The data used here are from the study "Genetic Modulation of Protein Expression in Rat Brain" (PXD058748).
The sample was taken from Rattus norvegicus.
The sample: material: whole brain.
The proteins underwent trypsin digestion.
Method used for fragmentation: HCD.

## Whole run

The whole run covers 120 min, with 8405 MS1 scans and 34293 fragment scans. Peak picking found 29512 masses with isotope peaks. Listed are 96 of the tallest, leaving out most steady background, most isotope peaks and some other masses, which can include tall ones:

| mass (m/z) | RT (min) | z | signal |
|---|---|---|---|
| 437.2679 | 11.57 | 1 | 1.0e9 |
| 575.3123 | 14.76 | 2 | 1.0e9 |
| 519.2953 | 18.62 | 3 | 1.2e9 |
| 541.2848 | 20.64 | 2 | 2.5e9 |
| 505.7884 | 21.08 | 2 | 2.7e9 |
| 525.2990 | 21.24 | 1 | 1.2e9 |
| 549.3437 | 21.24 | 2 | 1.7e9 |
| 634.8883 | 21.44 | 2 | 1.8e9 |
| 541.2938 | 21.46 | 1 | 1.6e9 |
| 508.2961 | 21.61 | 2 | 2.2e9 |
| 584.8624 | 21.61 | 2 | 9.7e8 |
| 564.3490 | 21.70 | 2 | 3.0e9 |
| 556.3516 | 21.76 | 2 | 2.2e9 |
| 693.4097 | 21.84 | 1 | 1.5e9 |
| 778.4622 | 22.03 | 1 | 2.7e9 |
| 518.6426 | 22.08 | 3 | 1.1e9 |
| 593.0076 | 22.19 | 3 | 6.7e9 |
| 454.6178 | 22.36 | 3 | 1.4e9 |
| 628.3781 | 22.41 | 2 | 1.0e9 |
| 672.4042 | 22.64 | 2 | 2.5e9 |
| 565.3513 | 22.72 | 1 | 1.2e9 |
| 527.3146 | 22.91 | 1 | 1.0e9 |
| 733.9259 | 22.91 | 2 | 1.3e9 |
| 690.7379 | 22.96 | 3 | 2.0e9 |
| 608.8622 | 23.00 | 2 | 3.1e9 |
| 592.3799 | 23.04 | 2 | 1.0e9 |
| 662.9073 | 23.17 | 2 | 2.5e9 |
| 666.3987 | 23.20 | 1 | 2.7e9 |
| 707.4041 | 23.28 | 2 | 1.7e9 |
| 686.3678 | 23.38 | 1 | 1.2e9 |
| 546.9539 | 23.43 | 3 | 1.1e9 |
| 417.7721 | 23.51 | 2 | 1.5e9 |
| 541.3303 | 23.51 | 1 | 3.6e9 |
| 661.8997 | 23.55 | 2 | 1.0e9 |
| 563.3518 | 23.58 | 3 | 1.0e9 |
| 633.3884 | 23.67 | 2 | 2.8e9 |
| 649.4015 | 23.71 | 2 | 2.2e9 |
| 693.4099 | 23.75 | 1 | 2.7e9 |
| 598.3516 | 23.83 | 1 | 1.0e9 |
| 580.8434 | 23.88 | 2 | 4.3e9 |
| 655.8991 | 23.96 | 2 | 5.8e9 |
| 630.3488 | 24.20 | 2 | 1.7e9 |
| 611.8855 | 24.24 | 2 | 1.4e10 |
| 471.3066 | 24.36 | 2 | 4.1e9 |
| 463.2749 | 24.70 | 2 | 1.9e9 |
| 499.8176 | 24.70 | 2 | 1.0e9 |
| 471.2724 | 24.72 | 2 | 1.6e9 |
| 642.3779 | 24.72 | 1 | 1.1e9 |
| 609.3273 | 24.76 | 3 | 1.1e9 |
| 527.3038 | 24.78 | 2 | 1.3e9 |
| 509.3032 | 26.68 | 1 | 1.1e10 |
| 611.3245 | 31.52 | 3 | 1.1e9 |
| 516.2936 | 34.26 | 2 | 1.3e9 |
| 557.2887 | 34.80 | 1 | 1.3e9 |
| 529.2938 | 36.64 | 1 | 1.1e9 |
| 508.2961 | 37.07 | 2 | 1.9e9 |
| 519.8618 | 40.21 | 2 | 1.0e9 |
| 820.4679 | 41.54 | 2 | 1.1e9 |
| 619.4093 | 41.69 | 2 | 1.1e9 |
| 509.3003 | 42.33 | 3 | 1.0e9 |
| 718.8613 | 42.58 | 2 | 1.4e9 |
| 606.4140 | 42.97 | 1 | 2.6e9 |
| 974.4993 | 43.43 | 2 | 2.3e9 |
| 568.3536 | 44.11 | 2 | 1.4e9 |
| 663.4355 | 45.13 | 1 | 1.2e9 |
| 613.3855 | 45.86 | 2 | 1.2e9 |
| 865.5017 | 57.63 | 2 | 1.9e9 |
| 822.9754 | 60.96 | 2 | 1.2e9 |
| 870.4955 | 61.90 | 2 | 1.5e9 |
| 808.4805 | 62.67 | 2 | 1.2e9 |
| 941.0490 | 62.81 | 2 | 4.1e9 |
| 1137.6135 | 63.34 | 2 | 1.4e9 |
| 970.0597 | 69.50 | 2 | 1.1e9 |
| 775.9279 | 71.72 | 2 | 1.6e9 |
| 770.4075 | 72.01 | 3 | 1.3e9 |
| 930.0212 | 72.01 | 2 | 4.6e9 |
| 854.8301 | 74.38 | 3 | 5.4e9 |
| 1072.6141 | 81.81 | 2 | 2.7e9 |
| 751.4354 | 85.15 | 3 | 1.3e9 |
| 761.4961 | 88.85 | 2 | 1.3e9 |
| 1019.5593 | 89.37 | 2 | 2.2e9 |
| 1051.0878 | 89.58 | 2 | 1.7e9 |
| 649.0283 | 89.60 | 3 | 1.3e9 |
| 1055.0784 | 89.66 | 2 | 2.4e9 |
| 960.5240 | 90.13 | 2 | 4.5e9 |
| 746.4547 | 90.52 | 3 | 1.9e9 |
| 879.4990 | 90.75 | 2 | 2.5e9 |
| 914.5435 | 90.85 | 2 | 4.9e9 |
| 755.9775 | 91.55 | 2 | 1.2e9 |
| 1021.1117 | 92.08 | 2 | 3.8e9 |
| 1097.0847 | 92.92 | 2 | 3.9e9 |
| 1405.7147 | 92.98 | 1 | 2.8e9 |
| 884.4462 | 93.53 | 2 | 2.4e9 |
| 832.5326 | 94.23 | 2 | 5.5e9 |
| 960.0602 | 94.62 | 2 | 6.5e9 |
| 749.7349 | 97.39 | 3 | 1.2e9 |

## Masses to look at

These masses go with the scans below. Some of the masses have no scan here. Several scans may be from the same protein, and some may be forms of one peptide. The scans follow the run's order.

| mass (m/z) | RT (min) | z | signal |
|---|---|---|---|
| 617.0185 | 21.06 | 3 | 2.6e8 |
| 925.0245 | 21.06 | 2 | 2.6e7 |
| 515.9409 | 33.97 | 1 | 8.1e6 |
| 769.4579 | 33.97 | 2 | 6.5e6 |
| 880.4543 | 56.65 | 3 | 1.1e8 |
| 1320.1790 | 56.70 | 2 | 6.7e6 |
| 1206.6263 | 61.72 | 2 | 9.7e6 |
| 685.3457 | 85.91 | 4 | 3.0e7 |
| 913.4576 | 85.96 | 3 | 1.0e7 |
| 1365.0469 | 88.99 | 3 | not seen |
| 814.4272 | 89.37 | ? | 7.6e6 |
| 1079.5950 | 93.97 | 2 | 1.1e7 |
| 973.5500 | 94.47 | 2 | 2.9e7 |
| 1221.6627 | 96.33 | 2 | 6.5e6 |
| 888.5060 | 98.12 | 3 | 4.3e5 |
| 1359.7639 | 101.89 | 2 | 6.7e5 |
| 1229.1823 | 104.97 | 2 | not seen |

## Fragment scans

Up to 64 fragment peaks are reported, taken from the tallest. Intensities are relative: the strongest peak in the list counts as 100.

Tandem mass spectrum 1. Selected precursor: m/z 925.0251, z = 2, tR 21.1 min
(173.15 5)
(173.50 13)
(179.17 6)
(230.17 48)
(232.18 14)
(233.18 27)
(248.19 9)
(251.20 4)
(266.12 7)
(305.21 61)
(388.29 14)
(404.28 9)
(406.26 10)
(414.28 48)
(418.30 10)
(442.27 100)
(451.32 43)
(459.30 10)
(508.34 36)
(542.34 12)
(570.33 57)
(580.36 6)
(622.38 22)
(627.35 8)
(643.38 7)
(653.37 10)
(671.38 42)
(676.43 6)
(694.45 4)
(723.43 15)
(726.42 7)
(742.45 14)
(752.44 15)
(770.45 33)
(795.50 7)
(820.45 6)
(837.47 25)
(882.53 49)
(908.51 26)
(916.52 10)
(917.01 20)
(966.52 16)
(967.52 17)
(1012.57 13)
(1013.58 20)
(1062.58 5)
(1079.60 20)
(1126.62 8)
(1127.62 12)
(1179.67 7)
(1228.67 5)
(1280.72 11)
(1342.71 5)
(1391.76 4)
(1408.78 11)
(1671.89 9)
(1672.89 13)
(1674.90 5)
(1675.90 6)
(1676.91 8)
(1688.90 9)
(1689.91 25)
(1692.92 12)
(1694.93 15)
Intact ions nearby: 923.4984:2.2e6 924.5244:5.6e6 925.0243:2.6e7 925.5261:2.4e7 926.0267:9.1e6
What each peak is:
451.32 y1 +K[+304.2071]
508.34 y2 +G
622.38 y3 +N
723.43 y4 +T
837.47 y5 +N
966.52 y6 +E
1079.60 y7 +L
442.27 b1 +[+304.2071]-H
570.33 b2 +Q
671.38 b3 +T
770.45 b4 +V
1012.57 b6 +LE
1126.62 b7 +N
820.45 y5-NH3
1062.58 y7-NH3
653.37 b3-H2O
752.44 b4-H2O
414.28 a1
542.34 a2
643.38 a3
742.45 a4
916.52 precursor-NH3²⁺
305.21 intact tag
917.01 precursor-NH3²⁺ iso1
967.52 y6 iso1
First choice: [+304.2071]-HQTVLENTNGK[+304.2071] (prob. 99%)

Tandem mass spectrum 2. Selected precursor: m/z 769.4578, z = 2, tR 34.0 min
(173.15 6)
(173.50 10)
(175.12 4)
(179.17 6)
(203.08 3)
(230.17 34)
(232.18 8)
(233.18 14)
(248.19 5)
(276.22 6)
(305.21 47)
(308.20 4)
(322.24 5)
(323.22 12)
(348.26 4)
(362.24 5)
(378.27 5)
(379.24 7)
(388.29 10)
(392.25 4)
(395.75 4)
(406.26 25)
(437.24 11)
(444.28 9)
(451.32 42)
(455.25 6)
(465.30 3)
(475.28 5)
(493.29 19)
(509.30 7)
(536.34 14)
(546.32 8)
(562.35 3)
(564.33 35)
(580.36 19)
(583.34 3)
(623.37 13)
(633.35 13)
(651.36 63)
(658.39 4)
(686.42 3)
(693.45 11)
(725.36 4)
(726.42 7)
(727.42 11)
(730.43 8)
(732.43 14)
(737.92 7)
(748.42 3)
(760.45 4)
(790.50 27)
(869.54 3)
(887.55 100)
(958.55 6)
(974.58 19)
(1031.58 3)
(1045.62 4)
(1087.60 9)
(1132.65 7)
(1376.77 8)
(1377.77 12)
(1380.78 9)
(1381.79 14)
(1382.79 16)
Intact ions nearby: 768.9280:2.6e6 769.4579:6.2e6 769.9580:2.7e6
What each peak is:
451.32 y1 +K[+304.2071]
580.36 y2 +E
693.45 y3 +L
790.50 y4 +P
395.75 y4²⁺
887.55 y5 +P
444.28 y5²⁺
974.58 y6 +S
1045.62 y7 +A
1132.65 y8 +S
406.26 b1 +[+304.2071]-T
493.29 b2 +S
564.33 b3 +A
651.36 b4 +S
748.42 b5 +P
958.55 b7 +PL
1087.60 b8 +E
562.35 y2-H2O
869.54 y5-H2O
475.28 b2-H2O
546.32 b3-H2O
633.35 b4-H2O
378.27 a1
465.30 a2
536.34 a3
623.37 a4
760.45 precursor-H2O²⁺
308.20 internal PPL
437.24 internal PPLE
305.21 intact tag
First choice: [+304.2071]-TSASPPLEK[+304.2071] (prob. 99%)

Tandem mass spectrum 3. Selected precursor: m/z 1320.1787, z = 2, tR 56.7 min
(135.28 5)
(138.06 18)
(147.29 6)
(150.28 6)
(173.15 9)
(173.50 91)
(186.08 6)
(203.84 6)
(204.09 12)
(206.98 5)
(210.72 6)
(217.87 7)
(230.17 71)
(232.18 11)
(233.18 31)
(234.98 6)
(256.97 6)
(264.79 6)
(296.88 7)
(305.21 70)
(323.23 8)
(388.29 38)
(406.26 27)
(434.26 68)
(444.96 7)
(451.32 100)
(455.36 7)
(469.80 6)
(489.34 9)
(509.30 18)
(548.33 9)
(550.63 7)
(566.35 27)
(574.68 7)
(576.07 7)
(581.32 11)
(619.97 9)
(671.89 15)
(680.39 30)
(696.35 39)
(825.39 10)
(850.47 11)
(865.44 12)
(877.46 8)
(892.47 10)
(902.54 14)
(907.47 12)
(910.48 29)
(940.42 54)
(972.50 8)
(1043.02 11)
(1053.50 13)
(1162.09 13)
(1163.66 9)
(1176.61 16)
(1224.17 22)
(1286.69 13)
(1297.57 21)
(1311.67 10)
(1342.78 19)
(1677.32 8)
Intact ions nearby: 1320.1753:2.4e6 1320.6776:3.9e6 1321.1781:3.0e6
What each peak is:
451.32 y1 +K[+304.2071]
566.35 y2 +D
680.39 y3 +N
910.48 y5 +TE
1342.78 y6 +K[+304.2071]
850.47 y9²⁺ +LED
972.50 y11²⁺ +ED
434.26 b1 +[+304.2071]-E
581.32 b2 +F
696.35 b3 +D
825.39 b4 +E
940.42 b5 +D
1053.50 b6 +L
1297.57 b8 +ED
865.44 b9²⁺ +K[+304.2071]
548.33 y2-H2O
892.47 y5-H2O
406.26 a1
1311.67 precursor-NH3²⁺
305.21 intact tag
First choice: [+304.2071]-EFDEDLEDK[+304.2071]TENDK[+304.2071] (prob. 99%)

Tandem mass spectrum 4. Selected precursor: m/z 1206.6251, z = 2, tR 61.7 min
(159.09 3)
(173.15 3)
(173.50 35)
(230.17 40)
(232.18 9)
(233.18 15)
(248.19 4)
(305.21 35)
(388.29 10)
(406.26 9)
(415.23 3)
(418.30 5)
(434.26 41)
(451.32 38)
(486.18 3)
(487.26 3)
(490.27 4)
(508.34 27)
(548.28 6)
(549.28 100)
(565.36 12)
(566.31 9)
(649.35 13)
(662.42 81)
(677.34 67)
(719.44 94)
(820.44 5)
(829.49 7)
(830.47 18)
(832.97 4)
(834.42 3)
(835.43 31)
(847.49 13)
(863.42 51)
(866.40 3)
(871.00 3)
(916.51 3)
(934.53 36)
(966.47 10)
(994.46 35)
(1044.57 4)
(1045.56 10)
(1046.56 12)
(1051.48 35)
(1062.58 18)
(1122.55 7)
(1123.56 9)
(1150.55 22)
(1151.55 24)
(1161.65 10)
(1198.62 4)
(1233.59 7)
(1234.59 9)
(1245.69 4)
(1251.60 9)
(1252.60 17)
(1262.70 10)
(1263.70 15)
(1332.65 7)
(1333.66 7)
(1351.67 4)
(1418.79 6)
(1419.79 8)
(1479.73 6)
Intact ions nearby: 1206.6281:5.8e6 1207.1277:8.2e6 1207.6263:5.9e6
What each peak is:
451.32 y1 +K[+304.2071]
508.34 y2 +G
565.36 y3 +G
662.42 y4 +P
719.44 y5 +G
847.49 y6 +Q
934.53 y7 +S
1062.58 y8 +Q
1161.65 y9 +V
1262.70 y10 +T
1418.79 y12 +GV
434.26 b1 +[+304.2071]-E
549.28 b2 +D
677.34 b3 +Q
863.42 b4 +W
994.46 b5 +M
1051.48 b6 +G
1150.55 b7 +V
1251.60 b8 +T
830.47 y6-NH3
916.51 y7-H2O
1044.57 y8-H2O
1045.56 y8-NH3
1233.59 b8-H2O
1332.65 b9-H2O
406.26 a1
649.35 a3
835.43 a4
966.47 a5
1122.55 a7
159.09 immonium W
305.21 intact tag
1046.56 y8-NH3 iso1
1123.56 a7 iso1
1151.55 b7 iso1
1234.59 b8-H2O iso1
1263.70 y10 iso1
1333.66 b9-H2O iso1
1419.79 y12 iso1
First choice: [+304.2071]-EDQWMGVTVQSQGPGGK[+304.2071] (prob. 99%)

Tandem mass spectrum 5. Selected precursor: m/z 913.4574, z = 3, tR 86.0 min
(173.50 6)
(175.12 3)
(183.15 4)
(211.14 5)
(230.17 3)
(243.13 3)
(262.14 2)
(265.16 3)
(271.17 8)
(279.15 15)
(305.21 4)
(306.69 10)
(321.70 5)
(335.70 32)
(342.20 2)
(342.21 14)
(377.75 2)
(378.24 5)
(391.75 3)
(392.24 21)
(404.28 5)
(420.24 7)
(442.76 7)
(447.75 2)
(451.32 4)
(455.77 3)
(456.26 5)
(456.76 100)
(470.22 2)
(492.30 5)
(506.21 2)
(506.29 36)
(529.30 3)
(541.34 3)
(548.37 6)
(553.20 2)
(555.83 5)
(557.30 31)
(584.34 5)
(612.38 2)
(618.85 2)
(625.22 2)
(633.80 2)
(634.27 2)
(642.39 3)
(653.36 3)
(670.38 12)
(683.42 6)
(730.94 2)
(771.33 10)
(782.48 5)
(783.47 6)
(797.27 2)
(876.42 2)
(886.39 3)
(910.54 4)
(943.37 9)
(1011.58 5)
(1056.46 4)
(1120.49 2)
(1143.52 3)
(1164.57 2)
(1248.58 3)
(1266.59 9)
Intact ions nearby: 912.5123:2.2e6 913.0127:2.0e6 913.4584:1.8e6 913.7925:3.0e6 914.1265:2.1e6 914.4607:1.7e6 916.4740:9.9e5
What each peak is:
175.12 y1 +R
886.39 y7
1143.52 y10 +SGI
404.28 b1 +[+304.2071]-V
541.34 b2 +H
271.17 b2²⁺
612.38 b3 +A
306.69 b3²⁺
683.42 b4 +A
342.21 b4²⁺
782.48 b5 +V
391.75 b5²⁺
910.54 b6 +Q
455.77 b6²⁺
305.21 intact tag
First choice: [+304.2071]-VHAAVQPGSLDSESGIFAC[+57.0215]AFDR (prob. 90%)

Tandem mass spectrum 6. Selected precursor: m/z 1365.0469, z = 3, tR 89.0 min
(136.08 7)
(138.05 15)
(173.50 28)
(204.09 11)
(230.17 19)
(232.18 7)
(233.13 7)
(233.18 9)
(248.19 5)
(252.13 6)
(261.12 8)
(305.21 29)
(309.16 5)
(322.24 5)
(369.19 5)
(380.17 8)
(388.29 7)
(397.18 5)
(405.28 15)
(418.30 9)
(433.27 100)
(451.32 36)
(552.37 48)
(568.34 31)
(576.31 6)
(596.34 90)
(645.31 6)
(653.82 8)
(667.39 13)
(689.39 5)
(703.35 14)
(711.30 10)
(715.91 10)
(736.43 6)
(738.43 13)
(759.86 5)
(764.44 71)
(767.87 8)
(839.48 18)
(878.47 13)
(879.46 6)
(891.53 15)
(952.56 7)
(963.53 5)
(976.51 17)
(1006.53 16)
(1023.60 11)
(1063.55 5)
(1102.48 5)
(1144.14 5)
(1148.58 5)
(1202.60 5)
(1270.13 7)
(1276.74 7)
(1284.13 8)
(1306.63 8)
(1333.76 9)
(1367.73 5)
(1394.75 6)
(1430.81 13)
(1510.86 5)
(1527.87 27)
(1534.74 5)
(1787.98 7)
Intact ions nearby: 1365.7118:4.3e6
What each peak is:
451.32 y1 +K[+304.2071]
552.37 y2 +T
667.39 y3 +D
738.43 y4 +A
839.48 y5 +T
952.56 y6 +L
1023.60 y7 +A
1276.74 y10 +PGV
1333.76 y11 +G
1430.81 y12 +P
715.91 y12²⁺
1527.87 y13 +P
1787.98 y15 +PY
433.27 b1 +[+304.2071]-Q
596.34 b2 +Y
878.47 b5 +PAN
1006.53 b6 +Q
1063.55 b7 +G
1306.63 b9 +QD
1534.74 b11 +VE
405.28 a1
568.34 a2
233.13 internal YP-CO
252.13 internal PPG
261.12 internal YP
309.16 internal PGPG
397.18 internal TGTH
136.08 immonium Y
305.21 intact tag
First choice: [+304.2071]-QYPANQGQDVEYLVTGTHPYPPGPGVALTADTK[+304.2071] (prob. 99%)

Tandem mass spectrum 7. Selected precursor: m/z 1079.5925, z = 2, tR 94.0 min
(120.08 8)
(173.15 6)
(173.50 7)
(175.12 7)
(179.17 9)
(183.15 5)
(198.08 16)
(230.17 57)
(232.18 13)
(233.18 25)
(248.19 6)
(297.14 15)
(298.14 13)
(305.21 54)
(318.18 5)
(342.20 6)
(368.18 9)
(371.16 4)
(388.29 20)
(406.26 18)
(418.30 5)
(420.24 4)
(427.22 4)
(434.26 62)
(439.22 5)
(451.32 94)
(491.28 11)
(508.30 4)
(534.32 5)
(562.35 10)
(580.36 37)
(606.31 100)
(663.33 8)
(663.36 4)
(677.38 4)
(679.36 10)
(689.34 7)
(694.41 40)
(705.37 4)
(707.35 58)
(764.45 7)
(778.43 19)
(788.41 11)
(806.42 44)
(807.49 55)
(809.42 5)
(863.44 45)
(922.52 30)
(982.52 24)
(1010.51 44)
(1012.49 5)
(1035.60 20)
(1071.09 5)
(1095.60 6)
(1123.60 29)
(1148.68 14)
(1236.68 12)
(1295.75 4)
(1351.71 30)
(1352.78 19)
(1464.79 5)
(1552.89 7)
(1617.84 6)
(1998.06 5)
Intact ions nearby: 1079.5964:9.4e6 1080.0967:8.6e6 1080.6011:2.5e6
What each peak is:
451.32 y1 +K[+304.2071]
580.36 y2 +E
694.41 y3 +N
807.49 y4 +L
922.52 y5 +D
1035.60 y6 +L
1148.68 y7 +L
1295.75 y8 +F
1352.78 y9 +G
1552.89 y11 +TV
434.26 b1 +[+304.2071]-E
491.28 b2 +G
606.31 b3 +D
707.35 b4 +T
806.42 b5 +V
863.44 b6 +G
1010.51 b7 +F
1123.60 b8 +L
1236.68 b9 +L
1351.71 b10 +D
1464.79 b11 +L
562.35 y2-H2O
677.38 y3-NH3
689.34 b4-H2O
788.41 b5-H2O
406.26 a1
679.36 a4
778.43 a5
982.52 a7
1095.60 a8
1071.09 precursor-NH3²⁺
318.18 internal GFL
342.20 internal LLD
120.08 immonium F
305.21 intact tag
First choice: [+304.2071]-EGDTVGFLLDLNEK[+304.2071] (prob. 99%)

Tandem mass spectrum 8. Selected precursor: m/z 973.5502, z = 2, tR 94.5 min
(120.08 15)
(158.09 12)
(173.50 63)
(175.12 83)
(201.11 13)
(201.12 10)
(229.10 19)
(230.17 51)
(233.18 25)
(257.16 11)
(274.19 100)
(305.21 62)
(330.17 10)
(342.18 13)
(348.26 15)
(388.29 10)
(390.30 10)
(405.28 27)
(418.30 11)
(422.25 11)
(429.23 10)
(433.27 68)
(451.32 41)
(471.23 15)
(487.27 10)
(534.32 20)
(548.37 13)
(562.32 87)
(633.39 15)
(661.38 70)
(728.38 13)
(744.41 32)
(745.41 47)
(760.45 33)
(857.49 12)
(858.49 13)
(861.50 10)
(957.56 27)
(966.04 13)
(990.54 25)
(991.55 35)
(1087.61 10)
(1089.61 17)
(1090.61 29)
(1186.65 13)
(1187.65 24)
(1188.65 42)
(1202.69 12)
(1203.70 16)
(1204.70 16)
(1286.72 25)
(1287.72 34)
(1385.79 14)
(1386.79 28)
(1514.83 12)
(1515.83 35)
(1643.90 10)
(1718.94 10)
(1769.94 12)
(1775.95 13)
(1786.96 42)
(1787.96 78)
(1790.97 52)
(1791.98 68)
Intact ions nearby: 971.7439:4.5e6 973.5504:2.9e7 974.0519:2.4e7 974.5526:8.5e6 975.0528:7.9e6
What each peak is:
175.12 y1 +R
274.19 y2 +V
744.41 y6
857.49 y7 +I
1186.65 y10 +TEV
433.27 b1 +[+304.2071]-Q
562.32 b2 +E
661.38 b3 +V
760.45 b4 +V
861.50 b5 +T
990.54 b6 +E
1089.61 b7 +V
1202.69 b8 +I
158.09 y1-NH3
257.16 y2-NH3
405.28 a1
534.32 a2
633.39 a3
330.17 internal VTE
342.18 internal IPM
429.23 internal EVVT
471.23 internal PMLE
305.21 intact tag
858.49 y7 iso1
1203.70 b8 iso1
1204.70 b8 iso2
First choice: [+304.2071]-QEVVTEVIPMLEVR (prob. 99%)

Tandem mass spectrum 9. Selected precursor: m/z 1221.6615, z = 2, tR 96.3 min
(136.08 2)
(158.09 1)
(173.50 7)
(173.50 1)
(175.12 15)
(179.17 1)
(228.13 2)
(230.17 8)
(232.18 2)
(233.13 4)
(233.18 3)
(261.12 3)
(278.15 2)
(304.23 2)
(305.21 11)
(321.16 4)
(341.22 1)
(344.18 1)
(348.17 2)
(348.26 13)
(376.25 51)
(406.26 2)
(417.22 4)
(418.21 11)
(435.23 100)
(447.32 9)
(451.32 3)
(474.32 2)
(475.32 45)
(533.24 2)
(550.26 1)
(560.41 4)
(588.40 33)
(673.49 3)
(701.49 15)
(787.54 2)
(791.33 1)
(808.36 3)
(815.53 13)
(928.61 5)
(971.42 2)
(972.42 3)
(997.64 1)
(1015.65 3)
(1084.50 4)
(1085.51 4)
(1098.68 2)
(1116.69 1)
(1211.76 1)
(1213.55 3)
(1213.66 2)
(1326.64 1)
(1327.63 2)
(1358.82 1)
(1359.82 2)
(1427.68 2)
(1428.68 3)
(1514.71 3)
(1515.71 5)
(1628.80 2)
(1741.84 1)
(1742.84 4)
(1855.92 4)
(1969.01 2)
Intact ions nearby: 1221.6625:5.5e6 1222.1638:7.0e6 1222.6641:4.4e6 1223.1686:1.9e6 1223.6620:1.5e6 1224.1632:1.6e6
What each peak is:
175.12 y1 +R
435.23 y3 +PY
550.26 y4 +D
808.36 y7 +GSN
971.42 y8 +Y
1084.50 y9 +L
1213.55 y10 +E
1326.64 y11 +I
1427.68 y12 +T
1514.71 y13 +S
1741.84 y15 +NL
376.25 b1 +[+304.2071]-A
475.32 b2 +V
588.40 b3 +L
701.49 b4 +L
815.53 b5 +N
928.61 b6 +L
1015.65 b7 +S
1116.69 b8 +T
1358.82 b10 +IE
158.09 y1-NH3
321.16 y2-NH3
417.22 y3-H2O
418.21 y3-NH3
533.24 y4-NH3
791.33 y7-NH3
997.64 b7-H2O
1098.68 b8-H2O
1211.76 b9-H2O
348.26 a1
447.32 a2
560.41 a3
673.49 a4
787.54 a5
228.13 internal LN
233.13 internal PY-CO
261.12 internal PY
341.22 internal LLN
344.18 internal TIE
136.08 immonium Y
305.21 intact tag
1085.51 y9 iso1
1327.63 y11 iso1
1515.71 y13 iso1
First choice: [+304.2071]-AVLLNLSTIELYGSNDPYR (prob. 99%)

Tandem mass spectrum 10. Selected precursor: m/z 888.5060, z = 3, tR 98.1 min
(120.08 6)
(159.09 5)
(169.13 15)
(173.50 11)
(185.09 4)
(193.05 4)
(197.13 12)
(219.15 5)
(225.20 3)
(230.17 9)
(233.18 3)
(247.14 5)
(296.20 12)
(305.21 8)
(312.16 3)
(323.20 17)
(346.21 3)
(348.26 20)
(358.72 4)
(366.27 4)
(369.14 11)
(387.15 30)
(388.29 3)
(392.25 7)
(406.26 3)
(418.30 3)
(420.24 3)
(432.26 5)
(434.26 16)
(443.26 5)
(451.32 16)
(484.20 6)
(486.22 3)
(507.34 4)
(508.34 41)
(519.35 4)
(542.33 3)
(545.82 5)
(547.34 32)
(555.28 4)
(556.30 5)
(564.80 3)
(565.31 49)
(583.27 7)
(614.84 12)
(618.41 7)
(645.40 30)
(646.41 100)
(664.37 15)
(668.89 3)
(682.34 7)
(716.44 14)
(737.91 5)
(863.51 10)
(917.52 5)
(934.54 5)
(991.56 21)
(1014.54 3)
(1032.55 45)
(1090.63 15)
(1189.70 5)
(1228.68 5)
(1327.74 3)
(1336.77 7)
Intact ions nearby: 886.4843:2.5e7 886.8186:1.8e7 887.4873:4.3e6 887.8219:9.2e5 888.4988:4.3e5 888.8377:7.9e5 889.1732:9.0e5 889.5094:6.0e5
What each peak is:
451.32 y1 +K[+304.2071]
508.34 y2 +G
645.40 y3 +H
323.20 y3²⁺
716.44 y4 +A
358.72 y4²⁺
863.51 y5 +F
432.26 y5²⁺
934.54 y6 +A
991.56 y7 +G
1090.63 y8 +V
545.82 y8²⁺
1189.70 y9 +V
1336.77 y10 +F
668.89 y10²⁺
434.26 b1 +[+304.2071]-E
547.34 b2 +L
646.41 b3 +V
917.52 b6 +PSS
1032.55 b7 +D
1228.68 b9 +PV
1327.74 b10 +V
1014.54 b7-H2O
406.26 a1
519.35 a2
618.41 a3
169.13 internal VP-CO
185.09 internal PS
197.13 internal VP
219.15 internal VF-CO
247.14 internal VF
296.20 internal PVV
312.16 internal DPV
346.21 internal VVF
387.15 internal PSSD
443.26 internal PVVF
484.20 internal PSSDP
542.33 internal PVVFV
583.27 internal PSSDPV
120.08 immonium F
305.21 intact tag
First choice: [+304.2071]-ELVPSSDPVVFVVGAFAHGK[+304.2071] (prob. 99%)

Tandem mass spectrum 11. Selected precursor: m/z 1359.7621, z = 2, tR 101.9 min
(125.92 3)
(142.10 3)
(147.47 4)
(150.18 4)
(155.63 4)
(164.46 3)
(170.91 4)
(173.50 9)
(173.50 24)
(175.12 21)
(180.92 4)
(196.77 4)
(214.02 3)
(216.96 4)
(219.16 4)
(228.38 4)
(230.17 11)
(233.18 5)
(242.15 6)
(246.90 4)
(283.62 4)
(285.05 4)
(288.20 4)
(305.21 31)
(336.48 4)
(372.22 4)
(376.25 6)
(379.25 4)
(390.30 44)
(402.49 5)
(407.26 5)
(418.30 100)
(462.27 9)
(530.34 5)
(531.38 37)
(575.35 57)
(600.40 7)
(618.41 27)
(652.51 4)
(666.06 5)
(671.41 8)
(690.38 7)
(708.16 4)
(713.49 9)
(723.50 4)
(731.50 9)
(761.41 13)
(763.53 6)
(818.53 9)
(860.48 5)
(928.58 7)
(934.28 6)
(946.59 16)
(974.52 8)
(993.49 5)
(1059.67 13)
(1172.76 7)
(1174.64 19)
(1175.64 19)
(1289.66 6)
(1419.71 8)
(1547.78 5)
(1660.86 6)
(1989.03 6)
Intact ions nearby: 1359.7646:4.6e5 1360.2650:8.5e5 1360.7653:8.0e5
What each peak is:
175.12 y1 +R
288.20 y2 +L
462.27 y4 +SS
575.35 y5 +L
690.38 y6 +D
761.41 y7 +A
860.48 y8 +V
974.52 y9 +N
1174.64 y11 +SL
1289.66 y12 +D
418.30 b1 +[+304.2071]-I
531.38 b2 +I
618.41 b3 +S
731.50 b4 +L
818.53 b5 +S
946.59 b6 +Q
1059.67 b7 +L
1172.76 b8 +L
600.40 b3-H2O
713.49 b4-H2O
928.58 b6-H2O
390.30 a1
242.15 internal QL
305.21 intact tag
1175.64 y11 iso1
First choice: [+304.2071]-IISLSQLLQEDSLNVADLSSLR (prob. 99%)

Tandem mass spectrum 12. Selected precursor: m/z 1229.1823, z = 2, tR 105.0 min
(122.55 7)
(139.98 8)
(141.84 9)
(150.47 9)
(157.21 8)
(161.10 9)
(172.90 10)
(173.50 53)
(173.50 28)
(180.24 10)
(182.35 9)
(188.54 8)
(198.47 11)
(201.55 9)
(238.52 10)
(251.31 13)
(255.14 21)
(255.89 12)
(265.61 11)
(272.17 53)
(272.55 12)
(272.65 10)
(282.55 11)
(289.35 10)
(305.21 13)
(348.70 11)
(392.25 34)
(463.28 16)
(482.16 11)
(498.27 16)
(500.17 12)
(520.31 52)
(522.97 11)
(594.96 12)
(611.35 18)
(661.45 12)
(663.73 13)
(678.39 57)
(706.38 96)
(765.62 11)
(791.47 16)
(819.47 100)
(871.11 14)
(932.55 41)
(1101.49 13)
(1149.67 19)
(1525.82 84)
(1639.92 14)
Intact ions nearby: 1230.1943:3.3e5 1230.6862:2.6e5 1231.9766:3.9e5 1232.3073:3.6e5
What each peak is:
272.17 y2 +PR
498.27 y4 +PE
611.35 y5 +L
1525.82 y13
392.25 b1 +[+304.2071]-S
463.28 b2 +A
520.31 b3 +G
706.38 b4 +W
819.47 b5 +I
932.55 b6 +I
255.14 y2-NH3
678.39 a4
791.47 a5
305.21 intact tag
First choice: [+304.2071]-SAGWIIPIGLLFC[+57.0215]NLPEPR (prob. 99%)

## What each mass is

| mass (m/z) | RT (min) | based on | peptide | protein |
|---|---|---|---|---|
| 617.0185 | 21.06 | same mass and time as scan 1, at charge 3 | [+304.2071]-HQTVLENTNGK[+304.2071] | Tf |
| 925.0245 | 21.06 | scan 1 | [+304.2071]-HQTVLENTNGK[+304.2071] | Tf |
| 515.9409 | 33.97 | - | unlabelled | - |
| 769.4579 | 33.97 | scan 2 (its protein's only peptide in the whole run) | [+304.2071]-TSASPPLEK[+304.2071] | Nucks1 (rests on one peptide) |
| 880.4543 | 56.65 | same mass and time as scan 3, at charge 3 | [+304.2071]-EFDEDLEDK[+304.2071]TENDK[+304.2071] | Septin3 |
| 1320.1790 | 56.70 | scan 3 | [+304.2071]-EFDEDLEDK[+304.2071]TENDK[+304.2071] | Septin3 |
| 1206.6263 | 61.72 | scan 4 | [+304.2071]-EDQWMGVTVQSQGPGGK[+304.2071] | Itga6 |
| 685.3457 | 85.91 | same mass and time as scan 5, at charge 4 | [+304.2071]-VHAAVQPGSLDSESGIFAC[+57.0215]AFDR | Plrg1 |
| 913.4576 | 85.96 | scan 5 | [+304.2071]-VHAAVQPGSLDSESGIFAC[+57.0215]AFDR | Plrg1 |
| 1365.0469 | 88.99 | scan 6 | [+304.2071]-QYPANQGQDVEYLVTGTHPYPPGPGVALTADTK[+304.2071] | Plrg1 |
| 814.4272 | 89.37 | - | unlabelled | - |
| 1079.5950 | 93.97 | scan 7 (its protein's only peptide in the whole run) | [+304.2071]-EGDTVGFLLDLNEK[+304.2071] | Rspry1 (rests on one peptide) |
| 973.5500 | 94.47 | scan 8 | [+304.2071]-QEVVTEVIPMLEVR | Stxbp5 |
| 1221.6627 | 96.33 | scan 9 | [+304.2071]-AVLLNLSTIELYGSNDPYR | Stxbp5 |
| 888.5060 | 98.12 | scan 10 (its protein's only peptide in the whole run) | [+304.2071]-ELVPSSDPVVFVVGAFAHGK[+304.2071] | Emg1 (rests on one peptide) |
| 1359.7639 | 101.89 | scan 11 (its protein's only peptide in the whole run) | [+304.2071]-IISLSQLLQEDSLNVADLSSLR | Psme2 (rests on one peptide) |
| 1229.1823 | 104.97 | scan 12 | [+304.2071]-SAGWIIPIGLLFC[+57.0215]NLPEPR | Tf |

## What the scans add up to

- Scans 1 and 12: 2 peptides of Serotransferrin (Tf, P12346). These scans cover residues 144-162 and 554-564 of its 698 residues.
- Scans 5 and 6: 2 peptides of Pleiotropic regulator 1 (Plrg1, Q9WUC8). These scans cover residues 81-113 and 450-472 of its 514 residues.
- Scans 8 and 9: 2 peptides of Syntaxin-binding protein 5 (Stxbp5, Q9WU70). These scans cover residues 534-547 and 662-680 of its 1152 residues.